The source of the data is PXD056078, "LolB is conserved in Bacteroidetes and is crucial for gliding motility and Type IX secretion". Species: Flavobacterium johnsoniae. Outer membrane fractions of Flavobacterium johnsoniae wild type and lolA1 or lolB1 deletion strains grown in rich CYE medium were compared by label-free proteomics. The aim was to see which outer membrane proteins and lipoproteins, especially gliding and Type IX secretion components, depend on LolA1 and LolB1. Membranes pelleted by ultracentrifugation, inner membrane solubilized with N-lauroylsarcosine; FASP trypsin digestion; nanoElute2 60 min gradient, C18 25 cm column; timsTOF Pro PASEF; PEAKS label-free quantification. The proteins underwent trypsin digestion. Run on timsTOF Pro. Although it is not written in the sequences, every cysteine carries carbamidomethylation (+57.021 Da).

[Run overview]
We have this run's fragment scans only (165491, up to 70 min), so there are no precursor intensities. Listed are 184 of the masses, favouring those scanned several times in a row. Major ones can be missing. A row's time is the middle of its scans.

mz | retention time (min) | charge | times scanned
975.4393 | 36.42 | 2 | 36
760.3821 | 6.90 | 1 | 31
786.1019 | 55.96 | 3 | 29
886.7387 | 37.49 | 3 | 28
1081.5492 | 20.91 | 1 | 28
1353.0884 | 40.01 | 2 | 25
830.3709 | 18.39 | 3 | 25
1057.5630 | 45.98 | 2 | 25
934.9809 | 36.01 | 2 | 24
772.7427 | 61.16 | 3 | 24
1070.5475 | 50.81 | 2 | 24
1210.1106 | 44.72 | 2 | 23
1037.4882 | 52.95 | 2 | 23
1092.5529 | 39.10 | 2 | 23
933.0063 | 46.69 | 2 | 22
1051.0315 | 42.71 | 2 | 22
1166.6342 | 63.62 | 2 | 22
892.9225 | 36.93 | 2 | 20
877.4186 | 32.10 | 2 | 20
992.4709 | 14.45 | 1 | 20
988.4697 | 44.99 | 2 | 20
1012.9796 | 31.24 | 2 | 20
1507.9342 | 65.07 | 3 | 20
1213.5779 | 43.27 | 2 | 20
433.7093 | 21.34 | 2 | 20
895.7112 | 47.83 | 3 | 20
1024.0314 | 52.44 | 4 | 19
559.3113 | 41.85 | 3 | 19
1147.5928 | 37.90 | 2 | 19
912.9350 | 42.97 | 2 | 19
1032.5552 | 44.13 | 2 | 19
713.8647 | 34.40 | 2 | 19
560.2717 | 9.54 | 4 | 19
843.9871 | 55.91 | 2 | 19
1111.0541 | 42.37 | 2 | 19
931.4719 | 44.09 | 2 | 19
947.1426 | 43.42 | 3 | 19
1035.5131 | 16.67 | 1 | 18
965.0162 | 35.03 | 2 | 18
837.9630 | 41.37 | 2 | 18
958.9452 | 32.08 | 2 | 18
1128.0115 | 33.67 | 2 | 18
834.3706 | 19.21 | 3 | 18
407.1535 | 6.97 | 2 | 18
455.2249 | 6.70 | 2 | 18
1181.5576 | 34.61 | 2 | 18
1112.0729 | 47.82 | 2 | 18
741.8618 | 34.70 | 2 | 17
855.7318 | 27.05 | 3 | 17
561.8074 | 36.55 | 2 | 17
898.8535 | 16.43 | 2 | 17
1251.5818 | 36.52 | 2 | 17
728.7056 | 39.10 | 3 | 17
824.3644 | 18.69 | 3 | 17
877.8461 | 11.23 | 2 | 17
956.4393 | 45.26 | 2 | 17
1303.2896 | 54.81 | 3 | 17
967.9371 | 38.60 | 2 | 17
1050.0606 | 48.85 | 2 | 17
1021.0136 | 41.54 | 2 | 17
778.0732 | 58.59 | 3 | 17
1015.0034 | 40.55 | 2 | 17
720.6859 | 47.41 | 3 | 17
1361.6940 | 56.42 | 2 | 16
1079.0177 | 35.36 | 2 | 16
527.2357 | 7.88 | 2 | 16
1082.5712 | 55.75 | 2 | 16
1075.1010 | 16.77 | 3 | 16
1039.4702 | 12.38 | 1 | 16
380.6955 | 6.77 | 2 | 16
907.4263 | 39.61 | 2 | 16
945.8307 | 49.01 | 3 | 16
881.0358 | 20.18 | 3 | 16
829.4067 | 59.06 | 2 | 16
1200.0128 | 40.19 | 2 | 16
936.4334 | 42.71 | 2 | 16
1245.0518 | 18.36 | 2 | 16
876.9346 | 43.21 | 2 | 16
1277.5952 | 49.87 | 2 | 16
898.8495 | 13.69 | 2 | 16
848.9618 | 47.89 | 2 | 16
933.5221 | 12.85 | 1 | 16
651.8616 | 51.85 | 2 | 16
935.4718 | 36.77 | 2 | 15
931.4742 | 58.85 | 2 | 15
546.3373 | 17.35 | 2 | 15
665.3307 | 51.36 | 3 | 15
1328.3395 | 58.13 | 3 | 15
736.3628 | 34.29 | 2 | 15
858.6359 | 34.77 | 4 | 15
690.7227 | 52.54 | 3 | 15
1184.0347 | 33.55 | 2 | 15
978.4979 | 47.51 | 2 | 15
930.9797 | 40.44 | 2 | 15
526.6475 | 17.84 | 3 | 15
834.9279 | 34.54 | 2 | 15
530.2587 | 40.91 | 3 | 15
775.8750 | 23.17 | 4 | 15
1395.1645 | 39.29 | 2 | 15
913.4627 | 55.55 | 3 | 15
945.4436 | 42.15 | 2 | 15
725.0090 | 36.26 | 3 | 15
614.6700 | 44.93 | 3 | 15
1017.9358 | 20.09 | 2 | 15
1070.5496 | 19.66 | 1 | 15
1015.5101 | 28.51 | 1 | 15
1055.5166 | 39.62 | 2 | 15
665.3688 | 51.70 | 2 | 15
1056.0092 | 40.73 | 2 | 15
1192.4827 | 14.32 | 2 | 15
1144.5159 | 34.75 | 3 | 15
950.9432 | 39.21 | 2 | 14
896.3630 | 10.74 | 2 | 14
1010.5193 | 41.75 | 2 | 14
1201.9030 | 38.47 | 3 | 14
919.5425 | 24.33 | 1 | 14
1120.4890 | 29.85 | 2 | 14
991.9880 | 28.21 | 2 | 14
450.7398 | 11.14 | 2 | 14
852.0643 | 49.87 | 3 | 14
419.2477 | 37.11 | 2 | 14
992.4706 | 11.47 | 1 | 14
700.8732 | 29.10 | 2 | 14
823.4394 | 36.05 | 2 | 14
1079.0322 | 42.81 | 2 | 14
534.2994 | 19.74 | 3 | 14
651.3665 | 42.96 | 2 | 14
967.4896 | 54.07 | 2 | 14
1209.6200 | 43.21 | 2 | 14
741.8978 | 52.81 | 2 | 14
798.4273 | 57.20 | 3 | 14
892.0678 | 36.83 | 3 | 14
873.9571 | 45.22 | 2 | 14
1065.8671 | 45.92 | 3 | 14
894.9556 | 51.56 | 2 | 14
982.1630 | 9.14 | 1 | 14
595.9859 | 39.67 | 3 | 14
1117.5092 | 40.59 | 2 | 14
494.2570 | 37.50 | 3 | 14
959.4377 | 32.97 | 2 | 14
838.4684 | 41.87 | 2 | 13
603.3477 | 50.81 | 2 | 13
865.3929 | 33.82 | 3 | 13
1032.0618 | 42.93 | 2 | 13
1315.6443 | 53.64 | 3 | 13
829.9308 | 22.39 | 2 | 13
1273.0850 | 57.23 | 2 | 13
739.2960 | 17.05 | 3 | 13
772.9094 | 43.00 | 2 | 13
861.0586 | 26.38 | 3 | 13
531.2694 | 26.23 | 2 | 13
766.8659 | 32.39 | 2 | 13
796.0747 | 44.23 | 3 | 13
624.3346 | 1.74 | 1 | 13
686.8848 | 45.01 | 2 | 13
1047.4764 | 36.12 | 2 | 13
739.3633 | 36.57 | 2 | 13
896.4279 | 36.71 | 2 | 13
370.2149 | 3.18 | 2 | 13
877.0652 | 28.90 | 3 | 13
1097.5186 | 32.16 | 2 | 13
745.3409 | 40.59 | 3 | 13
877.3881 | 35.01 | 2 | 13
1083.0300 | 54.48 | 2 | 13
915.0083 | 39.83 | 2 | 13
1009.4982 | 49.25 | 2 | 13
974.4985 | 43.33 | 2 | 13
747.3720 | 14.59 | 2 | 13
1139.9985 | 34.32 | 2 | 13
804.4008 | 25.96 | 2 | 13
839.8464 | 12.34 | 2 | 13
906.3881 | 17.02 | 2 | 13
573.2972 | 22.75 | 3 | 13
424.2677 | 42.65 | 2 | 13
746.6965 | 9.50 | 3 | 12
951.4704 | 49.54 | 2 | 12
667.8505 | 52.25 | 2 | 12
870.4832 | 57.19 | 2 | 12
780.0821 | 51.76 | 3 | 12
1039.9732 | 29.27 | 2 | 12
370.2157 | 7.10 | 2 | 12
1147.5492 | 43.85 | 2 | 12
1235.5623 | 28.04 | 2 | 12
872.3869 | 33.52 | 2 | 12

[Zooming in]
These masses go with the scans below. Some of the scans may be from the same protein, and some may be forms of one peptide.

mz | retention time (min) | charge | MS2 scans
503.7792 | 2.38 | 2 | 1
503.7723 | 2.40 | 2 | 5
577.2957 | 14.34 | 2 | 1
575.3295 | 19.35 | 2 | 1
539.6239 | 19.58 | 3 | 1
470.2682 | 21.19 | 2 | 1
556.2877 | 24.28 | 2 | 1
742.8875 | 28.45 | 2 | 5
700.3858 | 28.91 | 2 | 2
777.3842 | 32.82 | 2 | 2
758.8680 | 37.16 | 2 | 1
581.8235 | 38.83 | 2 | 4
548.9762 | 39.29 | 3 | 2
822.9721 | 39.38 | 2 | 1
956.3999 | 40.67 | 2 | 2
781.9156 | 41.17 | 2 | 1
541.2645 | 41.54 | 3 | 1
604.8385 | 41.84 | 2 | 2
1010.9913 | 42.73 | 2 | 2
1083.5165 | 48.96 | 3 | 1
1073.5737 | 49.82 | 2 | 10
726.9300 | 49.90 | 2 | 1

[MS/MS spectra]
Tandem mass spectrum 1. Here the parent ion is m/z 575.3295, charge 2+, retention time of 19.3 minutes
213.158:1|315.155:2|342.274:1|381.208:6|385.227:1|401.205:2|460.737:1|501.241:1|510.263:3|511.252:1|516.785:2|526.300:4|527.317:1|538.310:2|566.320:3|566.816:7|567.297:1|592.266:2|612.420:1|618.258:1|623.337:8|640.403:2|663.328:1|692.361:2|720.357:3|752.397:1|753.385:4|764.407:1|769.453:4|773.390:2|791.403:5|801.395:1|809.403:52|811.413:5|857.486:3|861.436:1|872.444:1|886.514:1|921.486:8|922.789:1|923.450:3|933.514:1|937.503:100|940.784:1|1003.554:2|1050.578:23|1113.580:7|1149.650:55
Fragment assignments: 213.158 -> b2; 381.208 -> y3; 385.227 -> b7^2; 460.737 -> y8-NH3^2; 510.263 -> y4; 516.785 -> y9-H2O^2; 527.317 -> b5; 566.320 -> parent-H2O^2; 566.816 -> parent-NH3^2; 623.337 -> y5; 640.403 -> b6; 752.397 -> y6; 769.453 -> b7; 791.403 -> y7-H2O; 809.403 -> y7; 937.503 -> y8; 1003.554 -> b9; 1050.578 -> y9; 1149.650 -> parent
Matches:
- VLKGELEYAK (99%)

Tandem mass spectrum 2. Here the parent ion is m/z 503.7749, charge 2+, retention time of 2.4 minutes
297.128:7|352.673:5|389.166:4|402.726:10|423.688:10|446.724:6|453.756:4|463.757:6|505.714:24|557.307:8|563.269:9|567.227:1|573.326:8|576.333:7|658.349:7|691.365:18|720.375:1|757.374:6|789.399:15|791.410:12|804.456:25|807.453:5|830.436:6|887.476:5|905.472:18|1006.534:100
Fragment assignments: 402.726 -> y7^2; 563.269 -> y5; 573.326 -> b5; 691.365 -> y6; 789.399 -> b7; 804.456 -> y7; 887.476 -> y8-H2O
Matches:
- TTLKESEAK (99%)

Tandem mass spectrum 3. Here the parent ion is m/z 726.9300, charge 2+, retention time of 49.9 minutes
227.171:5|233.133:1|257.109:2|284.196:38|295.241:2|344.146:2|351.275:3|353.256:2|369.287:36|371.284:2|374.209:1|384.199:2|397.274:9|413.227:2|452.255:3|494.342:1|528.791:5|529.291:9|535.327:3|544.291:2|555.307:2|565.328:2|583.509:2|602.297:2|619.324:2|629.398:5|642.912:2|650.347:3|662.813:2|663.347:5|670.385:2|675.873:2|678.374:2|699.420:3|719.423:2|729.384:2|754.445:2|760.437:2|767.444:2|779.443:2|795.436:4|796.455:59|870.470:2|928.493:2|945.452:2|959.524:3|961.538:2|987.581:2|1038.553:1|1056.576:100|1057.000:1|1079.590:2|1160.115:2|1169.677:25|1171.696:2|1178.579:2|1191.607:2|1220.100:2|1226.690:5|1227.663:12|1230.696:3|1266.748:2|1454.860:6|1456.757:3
Fragment assignments: 227.171 -> b2; 284.196 -> b3; 369.287 -> a4; 374.209 -> internal LPY; 397.274 -> b4; 494.342 -> b5; 528.791 -> y10^2; 535.327 -> internal PGGPLI; 670.385 -> y13^2; 754.445 -> b7; 779.443 -> y8-NH3; 796.455 -> y8; 959.524 -> y9; 1038.553 -> y10-H2O; 1056.576 -> y10; 1169.677 -> y11; 1226.690 -> y12
Matches:
- ILGLPYPGGPLIDK (99%)

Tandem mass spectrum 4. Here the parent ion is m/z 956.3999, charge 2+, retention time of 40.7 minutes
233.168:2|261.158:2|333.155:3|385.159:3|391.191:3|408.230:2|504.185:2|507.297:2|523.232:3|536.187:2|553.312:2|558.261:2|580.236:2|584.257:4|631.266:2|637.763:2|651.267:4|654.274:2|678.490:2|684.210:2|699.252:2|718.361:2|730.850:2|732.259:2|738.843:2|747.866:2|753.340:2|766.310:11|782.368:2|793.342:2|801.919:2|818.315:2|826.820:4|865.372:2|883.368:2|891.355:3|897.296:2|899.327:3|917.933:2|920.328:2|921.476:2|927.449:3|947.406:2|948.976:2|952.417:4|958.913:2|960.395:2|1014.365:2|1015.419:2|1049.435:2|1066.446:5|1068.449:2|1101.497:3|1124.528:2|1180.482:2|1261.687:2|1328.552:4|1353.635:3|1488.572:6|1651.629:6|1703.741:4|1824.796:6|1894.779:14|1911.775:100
Fragment assignments: 233.168 -> a2; 261.158 -> b2; 391.191 -> y3; 584.257 -> b4; 651.267 -> y5; 766.310 -> y6; 865.372 -> y7; 947.406 -> parent-H2O^2; 952.417 -> y8; 960.395 -> b7; 1049.435 -> y9-NH3; 1066.446 -> y9; 1328.552 -> y11; 1488.572 -> y12; 1651.629 -> y13
Matches:
- FLYCDFNSVDEMDTR (99%)

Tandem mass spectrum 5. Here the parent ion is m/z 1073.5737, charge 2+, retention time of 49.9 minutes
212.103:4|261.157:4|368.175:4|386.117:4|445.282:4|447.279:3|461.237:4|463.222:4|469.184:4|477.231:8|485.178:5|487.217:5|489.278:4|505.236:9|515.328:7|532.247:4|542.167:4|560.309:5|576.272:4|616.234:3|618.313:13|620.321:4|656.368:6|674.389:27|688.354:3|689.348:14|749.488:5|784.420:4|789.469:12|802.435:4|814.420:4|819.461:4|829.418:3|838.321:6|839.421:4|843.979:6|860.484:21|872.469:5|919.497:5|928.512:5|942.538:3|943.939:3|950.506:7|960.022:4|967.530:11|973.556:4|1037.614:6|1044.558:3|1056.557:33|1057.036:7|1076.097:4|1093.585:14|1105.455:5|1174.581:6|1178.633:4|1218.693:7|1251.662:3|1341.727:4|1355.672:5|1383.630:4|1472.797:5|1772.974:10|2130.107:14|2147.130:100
Fragment assignments: none made
Matches: no peptide assigned

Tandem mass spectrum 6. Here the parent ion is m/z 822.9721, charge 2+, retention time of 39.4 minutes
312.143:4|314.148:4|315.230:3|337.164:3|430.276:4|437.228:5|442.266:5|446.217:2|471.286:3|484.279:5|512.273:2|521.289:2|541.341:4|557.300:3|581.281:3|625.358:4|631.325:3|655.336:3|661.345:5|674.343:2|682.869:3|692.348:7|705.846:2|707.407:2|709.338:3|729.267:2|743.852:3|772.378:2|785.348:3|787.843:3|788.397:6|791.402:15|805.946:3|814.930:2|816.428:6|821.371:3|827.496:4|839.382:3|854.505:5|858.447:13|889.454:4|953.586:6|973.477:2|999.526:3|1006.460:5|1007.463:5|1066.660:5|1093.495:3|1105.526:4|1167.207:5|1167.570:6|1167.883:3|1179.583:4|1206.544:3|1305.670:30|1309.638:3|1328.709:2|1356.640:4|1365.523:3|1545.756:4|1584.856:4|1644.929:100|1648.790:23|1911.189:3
Fragment assignments: 337.164 -> b3; 430.276 -> y4; 674.343 -> b6-H2O; 692.348 -> b6; 791.402 -> b7; 854.505 -> y8; 953.586 -> y9; 1066.660 -> y10
Matches:
- AHQQNIVPVIDAALR (90%)

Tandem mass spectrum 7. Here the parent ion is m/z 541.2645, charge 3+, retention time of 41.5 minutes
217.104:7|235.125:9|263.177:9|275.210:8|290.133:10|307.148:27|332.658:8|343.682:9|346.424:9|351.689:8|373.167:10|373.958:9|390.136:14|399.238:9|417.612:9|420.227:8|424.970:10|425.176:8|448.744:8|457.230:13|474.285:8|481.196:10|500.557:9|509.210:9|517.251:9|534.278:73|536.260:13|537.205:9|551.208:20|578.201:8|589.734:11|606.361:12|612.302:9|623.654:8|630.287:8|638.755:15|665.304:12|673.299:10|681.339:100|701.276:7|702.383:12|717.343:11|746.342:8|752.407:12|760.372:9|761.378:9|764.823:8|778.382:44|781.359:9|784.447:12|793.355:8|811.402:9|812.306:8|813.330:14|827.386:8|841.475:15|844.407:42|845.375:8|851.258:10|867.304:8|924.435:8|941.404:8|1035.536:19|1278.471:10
Fragment assignments: 307.148 -> y2; 332.658 -> y5-NH3^2; 390.136 -> internal EEM; 420.227 -> y3; 517.251 -> y4-NH3; 534.278 -> y4; 537.205 -> internal FEEM; 681.339 -> y5; 746.342 -> y11-NH3^2; 760.372 -> b6-H2O; 778.382 -> b6; 827.386 -> y6-NH3; 844.407 -> y6; 924.435 -> b7-NH3
Matches:
- IKFEEMYFNLCK (90%)

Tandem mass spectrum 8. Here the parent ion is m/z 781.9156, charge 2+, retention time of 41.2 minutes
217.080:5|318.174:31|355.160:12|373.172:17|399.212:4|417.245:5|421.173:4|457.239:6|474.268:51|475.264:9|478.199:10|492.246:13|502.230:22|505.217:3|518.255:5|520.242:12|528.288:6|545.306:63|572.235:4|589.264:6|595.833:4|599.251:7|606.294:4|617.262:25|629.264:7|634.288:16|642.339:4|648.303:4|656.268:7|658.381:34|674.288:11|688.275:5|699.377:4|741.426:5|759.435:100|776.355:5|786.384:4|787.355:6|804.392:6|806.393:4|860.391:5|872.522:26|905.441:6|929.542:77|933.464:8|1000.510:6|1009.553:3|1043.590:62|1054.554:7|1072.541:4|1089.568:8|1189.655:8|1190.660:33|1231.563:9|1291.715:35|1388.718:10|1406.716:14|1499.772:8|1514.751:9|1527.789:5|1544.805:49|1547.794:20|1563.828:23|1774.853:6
Fragment assignments: 318.174 -> y3; 355.160 -> b4-H2O; 373.172 -> b4; 417.245 -> y4; 457.239 -> y5-NH3; 474.268 -> y5; 492.246 -> a5; 502.230 -> b5-H2O; 520.242 -> b5; 528.288 -> y6-NH3; 545.306 -> y6; 595.833 -> y12^2; 606.294 -> a6; 617.262 -> b6-NH3; 634.288 -> b6; 658.381 -> y7; 674.288 -> b7-NH3; 741.426 -> y8-H2O; 759.435 -> y8; 786.384 -> b8-H2O; 787.355 -> b8-NH3; 804.392 -> b8; 872.522 -> y9; 905.441 -> b9; 929.542 -> y10; 1000.510 -> b10-H2O; 1043.590 -> y11; 1072.541 -> b11-NH3; 1089.568 -> b11; 1190.660 -> y12; 1291.715 -> y13; 1388.718 -> y14-H2O; 1406.716 -> y14
Matches:
- GVDTFNGLTLAGVGNK (99%)

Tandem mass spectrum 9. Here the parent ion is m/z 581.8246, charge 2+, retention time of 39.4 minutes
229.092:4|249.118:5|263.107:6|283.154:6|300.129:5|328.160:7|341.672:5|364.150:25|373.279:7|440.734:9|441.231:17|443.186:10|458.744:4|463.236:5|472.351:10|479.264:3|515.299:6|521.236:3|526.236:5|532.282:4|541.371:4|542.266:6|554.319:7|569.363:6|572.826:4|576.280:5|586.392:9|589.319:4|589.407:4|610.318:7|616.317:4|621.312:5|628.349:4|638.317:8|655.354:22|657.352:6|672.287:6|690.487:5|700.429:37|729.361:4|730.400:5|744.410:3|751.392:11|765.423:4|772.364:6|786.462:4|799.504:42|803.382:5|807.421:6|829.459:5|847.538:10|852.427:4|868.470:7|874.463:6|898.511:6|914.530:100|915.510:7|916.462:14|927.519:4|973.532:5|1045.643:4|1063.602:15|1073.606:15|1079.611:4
Fragment assignments: 229.092 -> internal NN; 328.160 -> internal VNN; 364.150 -> b3; 373.279 -> y3; 443.186 -> internal DVNN; 472.351 -> y4; 569.363 -> y5-NH3; 572.826 -> parent-H2O^2; 586.392 -> y5; 700.429 -> y6; 772.364 -> b7-H2O; 799.504 -> y7; 914.530 -> y8
Matches:
- TFDVNNVLIK (99%)

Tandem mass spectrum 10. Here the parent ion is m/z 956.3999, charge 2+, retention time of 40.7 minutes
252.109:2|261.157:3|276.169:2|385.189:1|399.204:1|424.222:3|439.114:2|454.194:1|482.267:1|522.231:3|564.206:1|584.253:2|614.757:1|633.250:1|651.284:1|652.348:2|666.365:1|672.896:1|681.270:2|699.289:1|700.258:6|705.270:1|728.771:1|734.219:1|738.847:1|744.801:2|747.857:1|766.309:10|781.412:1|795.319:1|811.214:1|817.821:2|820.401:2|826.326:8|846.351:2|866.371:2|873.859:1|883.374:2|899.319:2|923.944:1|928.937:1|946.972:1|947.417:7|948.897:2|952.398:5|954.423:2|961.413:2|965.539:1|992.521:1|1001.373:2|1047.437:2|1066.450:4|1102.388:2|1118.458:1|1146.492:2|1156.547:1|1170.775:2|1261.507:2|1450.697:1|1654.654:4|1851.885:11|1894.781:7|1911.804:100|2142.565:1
The same precursor as scan 4 and at about the same time. Recurring here: that scan's b2, b4, y6, y8 and y9.
Fragment assignments: 261.157 -> b2; 276.169 -> y2; 424.222 -> b3; 522.231 -> y4; 584.253 -> b4; 651.284 -> y5; 681.270 -> b5-H2O; 699.289 -> b5; 744.801 -> y12^2; 766.309 -> y6; 817.821 -> y13-NH3^2; 826.326 -> y13^2; 846.351 -> b6; 873.859 -> y14-H2O^2; 952.398 -> y8; 1047.437 -> b8; 1066.450 -> y9; 1146.492 -> b9; 1261.507 -> b10; 1911.804 -> parent
Matches:
- FLYCDFNSVDEMDTR (99%)

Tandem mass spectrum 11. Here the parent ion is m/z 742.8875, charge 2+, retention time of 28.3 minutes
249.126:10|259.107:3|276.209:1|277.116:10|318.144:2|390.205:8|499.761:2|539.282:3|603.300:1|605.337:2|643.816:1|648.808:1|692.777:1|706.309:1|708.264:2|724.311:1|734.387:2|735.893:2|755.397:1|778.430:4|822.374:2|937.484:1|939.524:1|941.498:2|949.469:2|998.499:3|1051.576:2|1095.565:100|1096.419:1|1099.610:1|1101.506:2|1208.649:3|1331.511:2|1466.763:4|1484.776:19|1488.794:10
Fragment assignments: 249.126 -> a2; 259.107 -> b2-H2O; 277.116 -> b2; 318.144 -> internal PGY; 390.205 -> b3; 499.761 -> y9^2; 539.282 -> y10-H2O^2; 778.430 -> y7; 941.498 -> y8; 998.499 -> y9; 1095.565 -> y10; 1208.649 -> y11
Matches:
- EFIPGYSSSELKK (90%)

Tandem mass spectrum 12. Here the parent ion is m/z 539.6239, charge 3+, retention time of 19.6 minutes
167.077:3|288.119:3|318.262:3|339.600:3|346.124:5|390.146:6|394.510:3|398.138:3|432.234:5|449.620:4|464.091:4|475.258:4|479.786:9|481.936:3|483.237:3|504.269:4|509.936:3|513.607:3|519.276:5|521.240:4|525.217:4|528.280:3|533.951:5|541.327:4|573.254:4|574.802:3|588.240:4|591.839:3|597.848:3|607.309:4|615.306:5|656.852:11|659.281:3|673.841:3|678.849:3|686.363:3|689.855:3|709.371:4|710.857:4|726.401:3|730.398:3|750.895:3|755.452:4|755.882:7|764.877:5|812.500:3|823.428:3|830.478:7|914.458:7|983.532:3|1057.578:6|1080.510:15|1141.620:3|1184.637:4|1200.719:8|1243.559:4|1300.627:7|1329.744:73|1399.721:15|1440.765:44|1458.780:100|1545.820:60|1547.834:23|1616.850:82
Fragment assignments: 288.119 -> b3; 346.124 -> internal SEE; 479.786 -> y8^2; 533.951 -> parent-NH3^3; 591.839 -> y10-H2O^2; 656.852 -> y11-NH3^2; 659.281 -> b6; 830.478 -> y7; 1300.627 -> b11; 1329.744 -> y11; 1399.721 -> b12; 1440.765 -> y12-H2O; 1458.780 -> y12; 1545.820 -> y13; 1616.850 -> parent
Matches:
- ASEEEIKLREDVAK (90%)

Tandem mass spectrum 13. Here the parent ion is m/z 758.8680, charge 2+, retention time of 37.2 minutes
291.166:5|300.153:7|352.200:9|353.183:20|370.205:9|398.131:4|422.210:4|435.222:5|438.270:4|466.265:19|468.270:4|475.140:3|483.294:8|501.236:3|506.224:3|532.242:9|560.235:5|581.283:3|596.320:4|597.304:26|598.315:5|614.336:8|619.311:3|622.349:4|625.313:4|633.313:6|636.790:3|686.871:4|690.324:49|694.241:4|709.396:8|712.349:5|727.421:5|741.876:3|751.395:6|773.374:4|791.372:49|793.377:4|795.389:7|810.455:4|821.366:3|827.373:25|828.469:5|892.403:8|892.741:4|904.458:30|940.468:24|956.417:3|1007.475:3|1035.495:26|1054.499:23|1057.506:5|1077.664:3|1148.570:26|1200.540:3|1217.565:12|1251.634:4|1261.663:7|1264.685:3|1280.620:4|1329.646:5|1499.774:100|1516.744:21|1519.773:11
Fragment assignments: 300.153 -> b3; 560.235 -> b5-NH3; 625.313 -> y5; 712.349 -> y6; 827.373 -> y7; 892.403 -> b8; 940.468 -> y8; 1054.499 -> y9; 1200.540 -> y10-NH3; 1217.565 -> y10
Matches:
- ADIYNLDSDLYSK (99%)

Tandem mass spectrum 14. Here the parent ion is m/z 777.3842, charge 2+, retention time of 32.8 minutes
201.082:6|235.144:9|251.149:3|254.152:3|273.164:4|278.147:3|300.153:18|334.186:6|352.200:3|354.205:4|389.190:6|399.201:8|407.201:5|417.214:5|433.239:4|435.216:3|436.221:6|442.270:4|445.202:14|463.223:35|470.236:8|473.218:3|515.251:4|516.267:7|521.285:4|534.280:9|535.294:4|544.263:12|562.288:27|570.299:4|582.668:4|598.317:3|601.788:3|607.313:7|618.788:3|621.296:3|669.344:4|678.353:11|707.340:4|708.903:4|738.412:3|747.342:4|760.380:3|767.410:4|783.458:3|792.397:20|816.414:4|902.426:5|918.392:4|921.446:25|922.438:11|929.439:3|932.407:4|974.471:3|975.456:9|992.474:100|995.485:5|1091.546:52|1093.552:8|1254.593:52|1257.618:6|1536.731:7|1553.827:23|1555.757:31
Fragment assignments: 300.153 -> b3; 389.190 -> y3-H2O; 407.201 -> y3; 445.202 -> b4-H2O; 463.223 -> b4; 562.288 -> b5; 607.313 -> y5; 618.788 -> y11-H2O^2; 678.353 -> y6; 792.397 -> y7; 921.446 -> y8; 929.439 -> b9-H2O; 974.471 -> y9-H2O; 975.456 -> y9-NH3; 992.474 -> y9; 1091.546 -> y10; 1254.593 -> y11
Matches:
- EAVYVAENASLEMK (99%)

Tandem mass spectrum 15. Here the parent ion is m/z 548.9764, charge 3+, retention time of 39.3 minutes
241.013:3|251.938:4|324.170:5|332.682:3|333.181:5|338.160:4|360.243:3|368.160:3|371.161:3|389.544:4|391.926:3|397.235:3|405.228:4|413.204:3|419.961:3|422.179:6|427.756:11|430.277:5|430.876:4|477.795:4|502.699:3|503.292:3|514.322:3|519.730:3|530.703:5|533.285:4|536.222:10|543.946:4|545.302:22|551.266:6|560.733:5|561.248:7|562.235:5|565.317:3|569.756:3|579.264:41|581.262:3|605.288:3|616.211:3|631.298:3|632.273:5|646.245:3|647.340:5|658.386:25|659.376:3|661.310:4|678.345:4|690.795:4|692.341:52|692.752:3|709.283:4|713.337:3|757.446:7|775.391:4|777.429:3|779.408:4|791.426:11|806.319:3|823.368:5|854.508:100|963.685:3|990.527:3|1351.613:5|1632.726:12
Same neutral mass as scan 6, at another charge and at about the same time. Recurring here: scan 6's b6, y4 and y8.
Fragment assignments: 338.160 -> b6-NH3^2; 427.756 -> y8^2; 430.277 -> y4; 545.302 -> y5; 551.266 -> a5; 561.248 -> b5-H2O; 562.235 -> b5-NH3; 579.264 -> b5; 658.386 -> y6; 692.341 -> b6; 757.446 -> y7; 791.426 -> b7; 854.508 -> y8
Matches:
- AHQQNIVPVIDAALR (99%)

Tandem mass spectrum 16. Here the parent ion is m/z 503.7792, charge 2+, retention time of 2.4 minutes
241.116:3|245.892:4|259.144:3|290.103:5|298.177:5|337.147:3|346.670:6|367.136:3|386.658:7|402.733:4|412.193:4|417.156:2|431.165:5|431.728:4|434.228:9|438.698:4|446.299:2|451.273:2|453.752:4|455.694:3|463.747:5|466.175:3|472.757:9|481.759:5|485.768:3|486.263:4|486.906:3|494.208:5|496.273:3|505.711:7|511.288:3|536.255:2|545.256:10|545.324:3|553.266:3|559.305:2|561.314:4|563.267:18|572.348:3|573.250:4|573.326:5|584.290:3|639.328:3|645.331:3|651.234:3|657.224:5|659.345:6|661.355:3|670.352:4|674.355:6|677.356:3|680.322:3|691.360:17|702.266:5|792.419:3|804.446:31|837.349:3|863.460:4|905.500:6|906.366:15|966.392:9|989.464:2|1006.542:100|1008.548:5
The same precursor as scan 2 and at about the same time. Shared peaks include scan 2's b5, y5, y6, y7 and y7^2.
Fragment assignments: 298.177 -> b3-H2O; 402.733 -> y7^2; 434.228 -> y4; 545.256 -> y5-H2O; 563.267 -> y5; 573.326 -> b5; 691.360 -> y6; 804.446 -> y7; 905.500 -> y8; 1006.542 -> parent
Matches:
- TTLKESEAK (99%)

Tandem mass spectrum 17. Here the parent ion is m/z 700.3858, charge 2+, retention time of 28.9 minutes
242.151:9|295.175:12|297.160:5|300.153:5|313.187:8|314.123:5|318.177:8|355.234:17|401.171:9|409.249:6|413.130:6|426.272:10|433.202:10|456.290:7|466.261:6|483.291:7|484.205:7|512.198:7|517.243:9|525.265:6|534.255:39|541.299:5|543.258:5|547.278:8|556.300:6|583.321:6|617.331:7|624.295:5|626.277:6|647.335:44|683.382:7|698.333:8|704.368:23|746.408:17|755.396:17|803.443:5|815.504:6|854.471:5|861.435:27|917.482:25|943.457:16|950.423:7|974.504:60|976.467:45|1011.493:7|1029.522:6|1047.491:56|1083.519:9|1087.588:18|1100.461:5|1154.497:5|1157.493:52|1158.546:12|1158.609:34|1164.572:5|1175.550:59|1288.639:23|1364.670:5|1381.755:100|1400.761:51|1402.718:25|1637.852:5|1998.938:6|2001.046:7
Fragment assignments: 242.151 -> b2; 295.175 -> b3-H2O; 313.187 -> b3; 409.249 -> b4-NH3; 426.272 -> b4; 466.261 -> b5-NH3; 483.291 -> b5; 617.331 -> y6; 704.368 -> y7; 803.443 -> y8; 854.471 -> b10; 917.482 -> y10; 974.504 -> y11; 1087.588 -> y12; 1158.609 -> y13
Matches:
- QIAIGGGVSANSGIR (99%)
Looks chimeric with: LLQADDVITNNGK (2+, m/z 700.87): 318.177 -> y3; 355.234 -> b3; 541.299 -> b5; 755.396 -> b7

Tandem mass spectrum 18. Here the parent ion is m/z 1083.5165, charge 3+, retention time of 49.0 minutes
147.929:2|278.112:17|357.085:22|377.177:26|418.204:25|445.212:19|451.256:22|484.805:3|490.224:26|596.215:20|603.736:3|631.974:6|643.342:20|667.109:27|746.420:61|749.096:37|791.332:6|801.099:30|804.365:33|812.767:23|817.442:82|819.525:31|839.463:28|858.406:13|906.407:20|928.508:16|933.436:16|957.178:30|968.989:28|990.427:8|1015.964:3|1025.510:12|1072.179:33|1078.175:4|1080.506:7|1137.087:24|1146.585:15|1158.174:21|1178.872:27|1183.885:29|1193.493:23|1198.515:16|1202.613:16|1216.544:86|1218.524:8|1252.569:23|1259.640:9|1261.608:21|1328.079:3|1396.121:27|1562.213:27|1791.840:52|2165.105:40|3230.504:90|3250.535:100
Fragment assignments: 418.204 -> b4; 746.420 -> y7; 817.442 -> y8; 1198.515 -> b11; 1202.613 -> y12; 1259.640 -> y13
Matches:
- FGNVGSYNMDLDPTLTTYGGDNVASNSGILR (60%)

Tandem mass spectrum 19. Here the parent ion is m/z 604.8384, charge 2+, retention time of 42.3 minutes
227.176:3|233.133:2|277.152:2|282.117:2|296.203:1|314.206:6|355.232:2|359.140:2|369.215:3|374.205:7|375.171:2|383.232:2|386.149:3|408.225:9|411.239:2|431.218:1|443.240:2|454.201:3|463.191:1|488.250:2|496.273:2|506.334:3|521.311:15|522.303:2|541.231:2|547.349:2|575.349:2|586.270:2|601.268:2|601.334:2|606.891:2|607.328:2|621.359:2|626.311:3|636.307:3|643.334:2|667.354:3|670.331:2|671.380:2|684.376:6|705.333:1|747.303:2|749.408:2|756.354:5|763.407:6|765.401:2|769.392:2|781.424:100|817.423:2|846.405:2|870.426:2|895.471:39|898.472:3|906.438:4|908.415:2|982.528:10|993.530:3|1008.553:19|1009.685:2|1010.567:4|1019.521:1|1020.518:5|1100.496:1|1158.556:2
Fragment assignments: 227.176 -> internal IL; 314.206 -> b3; 374.205 -> internal PYL; 408.225 -> y3; 488.250 -> internal LNPY; 496.273 -> y8-NH3^2; 521.311 -> y4; 667.354 -> y5-NH3; 684.376 -> y5; 781.424 -> y6; 895.471 -> y7; 1008.553 -> y8
Matches:
- SILNPYLFNK (99%)

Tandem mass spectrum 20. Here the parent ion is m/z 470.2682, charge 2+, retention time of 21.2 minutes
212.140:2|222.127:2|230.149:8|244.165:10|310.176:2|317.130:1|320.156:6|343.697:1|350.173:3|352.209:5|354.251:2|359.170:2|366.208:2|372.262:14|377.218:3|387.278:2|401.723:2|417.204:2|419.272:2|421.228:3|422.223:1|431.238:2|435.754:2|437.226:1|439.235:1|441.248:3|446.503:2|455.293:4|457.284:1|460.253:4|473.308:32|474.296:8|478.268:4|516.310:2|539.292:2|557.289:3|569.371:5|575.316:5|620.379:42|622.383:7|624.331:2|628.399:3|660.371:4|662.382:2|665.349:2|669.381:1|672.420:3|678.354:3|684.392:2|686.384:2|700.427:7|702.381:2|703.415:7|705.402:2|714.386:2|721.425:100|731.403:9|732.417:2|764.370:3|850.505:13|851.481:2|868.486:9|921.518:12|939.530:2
Fragment assignments: 212.140 -> internal TK-H2O; 230.149 -> internal TK; 244.165 -> y2; 320.156 -> b3; 350.173 -> internal TFT; 352.209 -> y6-H2O^2; 354.251 -> y3-H2O; 372.262 -> y3; 377.218 -> internal FTK; 455.293 -> y4-H2O; 473.308 -> y4; 478.268 -> internal TFTK; 620.379 -> y5; 678.354 -> b6-H2O; 703.415 -> y6-H2O; 721.425 -> y6; 851.481 -> y7-NH3; 868.486 -> y7; 939.530 -> parent
Matches:
- AFTFTKPK (99%)

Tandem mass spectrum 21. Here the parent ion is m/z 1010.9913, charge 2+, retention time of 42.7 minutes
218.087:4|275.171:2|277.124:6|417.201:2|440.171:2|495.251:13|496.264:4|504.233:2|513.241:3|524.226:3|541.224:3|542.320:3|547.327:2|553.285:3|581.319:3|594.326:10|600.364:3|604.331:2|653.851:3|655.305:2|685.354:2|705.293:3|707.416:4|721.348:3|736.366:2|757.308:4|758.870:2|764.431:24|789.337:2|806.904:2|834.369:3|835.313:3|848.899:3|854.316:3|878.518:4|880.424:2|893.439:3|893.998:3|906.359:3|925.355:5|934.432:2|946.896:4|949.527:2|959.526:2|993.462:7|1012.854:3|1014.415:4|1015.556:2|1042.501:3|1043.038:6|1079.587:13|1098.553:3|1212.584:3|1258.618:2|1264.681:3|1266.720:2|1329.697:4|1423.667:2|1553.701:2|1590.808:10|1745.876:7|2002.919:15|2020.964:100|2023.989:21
Fragment assignments: 275.171 -> y2; 495.251 -> y4; 496.264 -> y9-NH3^2; 541.224 -> b4; 594.326 -> y5; 707.416 -> y6; 757.308 -> b6; 764.431 -> y7; 854.316 -> b7-NH3; 925.355 -> b8-NH3; 1079.587 -> y10; 1264.681 -> y12; 2020.964 -> parent
Matches:
- FEYTTDNAAMIGIVGYQK (90%)

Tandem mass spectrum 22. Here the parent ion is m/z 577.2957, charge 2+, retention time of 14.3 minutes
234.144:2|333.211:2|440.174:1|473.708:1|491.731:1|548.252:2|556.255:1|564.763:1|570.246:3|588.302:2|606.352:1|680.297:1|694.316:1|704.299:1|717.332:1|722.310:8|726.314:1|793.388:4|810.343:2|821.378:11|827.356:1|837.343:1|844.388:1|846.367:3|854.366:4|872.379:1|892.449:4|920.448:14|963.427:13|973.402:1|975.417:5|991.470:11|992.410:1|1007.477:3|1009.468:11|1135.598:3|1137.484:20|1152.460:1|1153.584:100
Fragment assignments: 234.144 -> y2; 333.211 -> y3; 548.252 -> b4; 606.352 -> y6; 694.316 -> a6; 704.299 -> b6-H2O; 722.310 -> b6; 793.388 -> a7; 821.378 -> b7; 892.449 -> a8; 920.448 -> b8; 1007.477 -> b9; 1153.584 -> parent
Matches:
- RFEDSSVVSK (99%)

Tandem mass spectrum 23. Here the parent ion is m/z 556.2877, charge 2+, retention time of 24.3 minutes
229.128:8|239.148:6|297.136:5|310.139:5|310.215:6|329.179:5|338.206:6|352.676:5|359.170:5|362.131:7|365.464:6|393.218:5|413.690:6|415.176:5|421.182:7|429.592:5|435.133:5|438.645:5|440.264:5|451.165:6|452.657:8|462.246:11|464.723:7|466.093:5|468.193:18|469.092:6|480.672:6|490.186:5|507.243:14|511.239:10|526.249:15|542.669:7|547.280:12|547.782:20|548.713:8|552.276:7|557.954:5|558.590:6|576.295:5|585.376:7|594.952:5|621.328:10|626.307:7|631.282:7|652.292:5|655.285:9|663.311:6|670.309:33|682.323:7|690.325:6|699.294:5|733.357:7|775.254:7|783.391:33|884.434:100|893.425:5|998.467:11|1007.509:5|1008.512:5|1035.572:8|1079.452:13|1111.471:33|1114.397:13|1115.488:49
Fragment assignments: 329.179 -> b3; 507.243 -> y5; 547.280 -> parent-H2O^2; 547.782 -> parent-NH3^2; 652.292 -> y6-H2O; 670.309 -> y6; 783.391 -> y7; 884.434 -> y8
Matches:
- NITIYDTSGK (90%)

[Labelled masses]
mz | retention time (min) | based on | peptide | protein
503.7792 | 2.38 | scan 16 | TTLKESEAK | tsaD
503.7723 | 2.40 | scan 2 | TTLKESEAK | tsaD
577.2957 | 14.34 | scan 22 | RFEDSSVVSK | tsaD
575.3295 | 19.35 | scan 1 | VLKGELEYAK | Peptidase (A0A1M5HMD2)
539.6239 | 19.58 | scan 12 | ASEEEIKLREDVAK | Peptidase (A0A1M5HMD2)
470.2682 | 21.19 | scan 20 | AFTFTKPK | tsaD
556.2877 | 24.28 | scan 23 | NITIYDTSGK | Peptidoglycan-binding domain 1 protein (A5FJ17)
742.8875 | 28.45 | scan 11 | EFIPGYSSSELKK | Peptidase (A0A1M5HMD2)
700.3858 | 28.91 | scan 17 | QIAIGGGVSANSGIR | tsaD
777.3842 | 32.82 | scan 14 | EAVYVAENASLEMK | T9SS C-terminal target domain-containing protein (A0A1M6PPE8)
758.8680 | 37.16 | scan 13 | ADIYNLDSDLYSK | Peptidoglycan-binding domain 1 protein (A5FJ17)
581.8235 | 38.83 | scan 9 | TFDVNNVLIK | Peptidoglycan-binding domain 1 protein (A5FJ17)
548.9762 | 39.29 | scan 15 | AHQQNIVPVIDAALR | tsaD
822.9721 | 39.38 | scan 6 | AHQQNIVPVIDAALR | tsaD
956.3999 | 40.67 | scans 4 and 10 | FLYCDFNSVDEMDTR | Restriction endonuclease type IV Mrr domain-containing protein (A5FDZ1)
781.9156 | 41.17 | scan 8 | GVDTFNGLTLAGVGNK | T9SS C-terminal target domain-containing protein (A0A1M6PPE8)
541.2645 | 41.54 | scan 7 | IKFEEMYFNLCK | T9SS C-terminal target domain-containing protein (A0A1M6PPE8)
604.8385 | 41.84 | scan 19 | SILNPYLFNK | Restriction endonuclease type IV Mrr domain-containing protein (A5FDZ1)
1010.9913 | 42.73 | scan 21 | FEYTTDNAAMIGIVGYQK | tsaD
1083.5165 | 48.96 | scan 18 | FGNVGSYNMDLDPTLTTYGGDNVASNSGILR (uncertain) | T9SS C-terminal target domain-containing protein (A0A1M6PPE8), if the peptide is right
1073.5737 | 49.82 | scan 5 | unassigned | -
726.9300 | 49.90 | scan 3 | ILGLPYPGGPLIDK | tsaD

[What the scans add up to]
- Scans 1, 11 and 12: 3 peptides of Peptidase (SAMN05444388_101921, A0A1M5HMD2). These scans cover residues 66-78, 107-116 and 136-149 of its 169 residues.
- Scans 2, 3, 6, 15, 16, 17, 20, 21 and 22: 7 peptides of tRNA N6-adenosine threonylcarbamoyltransferase (tsaD, A5FB27). These scans cover residues 53-67, 178-191, 200-207, 271-294, 304-321 and 326-335 of its 340 residues.
- Scans 4, 10 and 19: 2 peptides of Restriction endonuclease type IV Mrr domain-containing protein (Fjoh_3574, A5FDZ1). These scans cover residues 324-333 and 400-414 of its 468 residues.
- Scans 7, 8 and 14: 3 peptides of T9SS C-terminal target domain-containing protein (SAMN05444388_108162, A0A1M6PPE8). These scans cover residues 189-204, 318-331 and 358-369 of its 430 residues. Scan 18 may belong here too.
- Scans 9, 13 and 23: 3 peptides of Peptidoglycan-binding domain 1 protein (Fjoh_1767, A5FJ17). These scans cover residues 153-162, 377-386 and 511-523 of its 526 residues.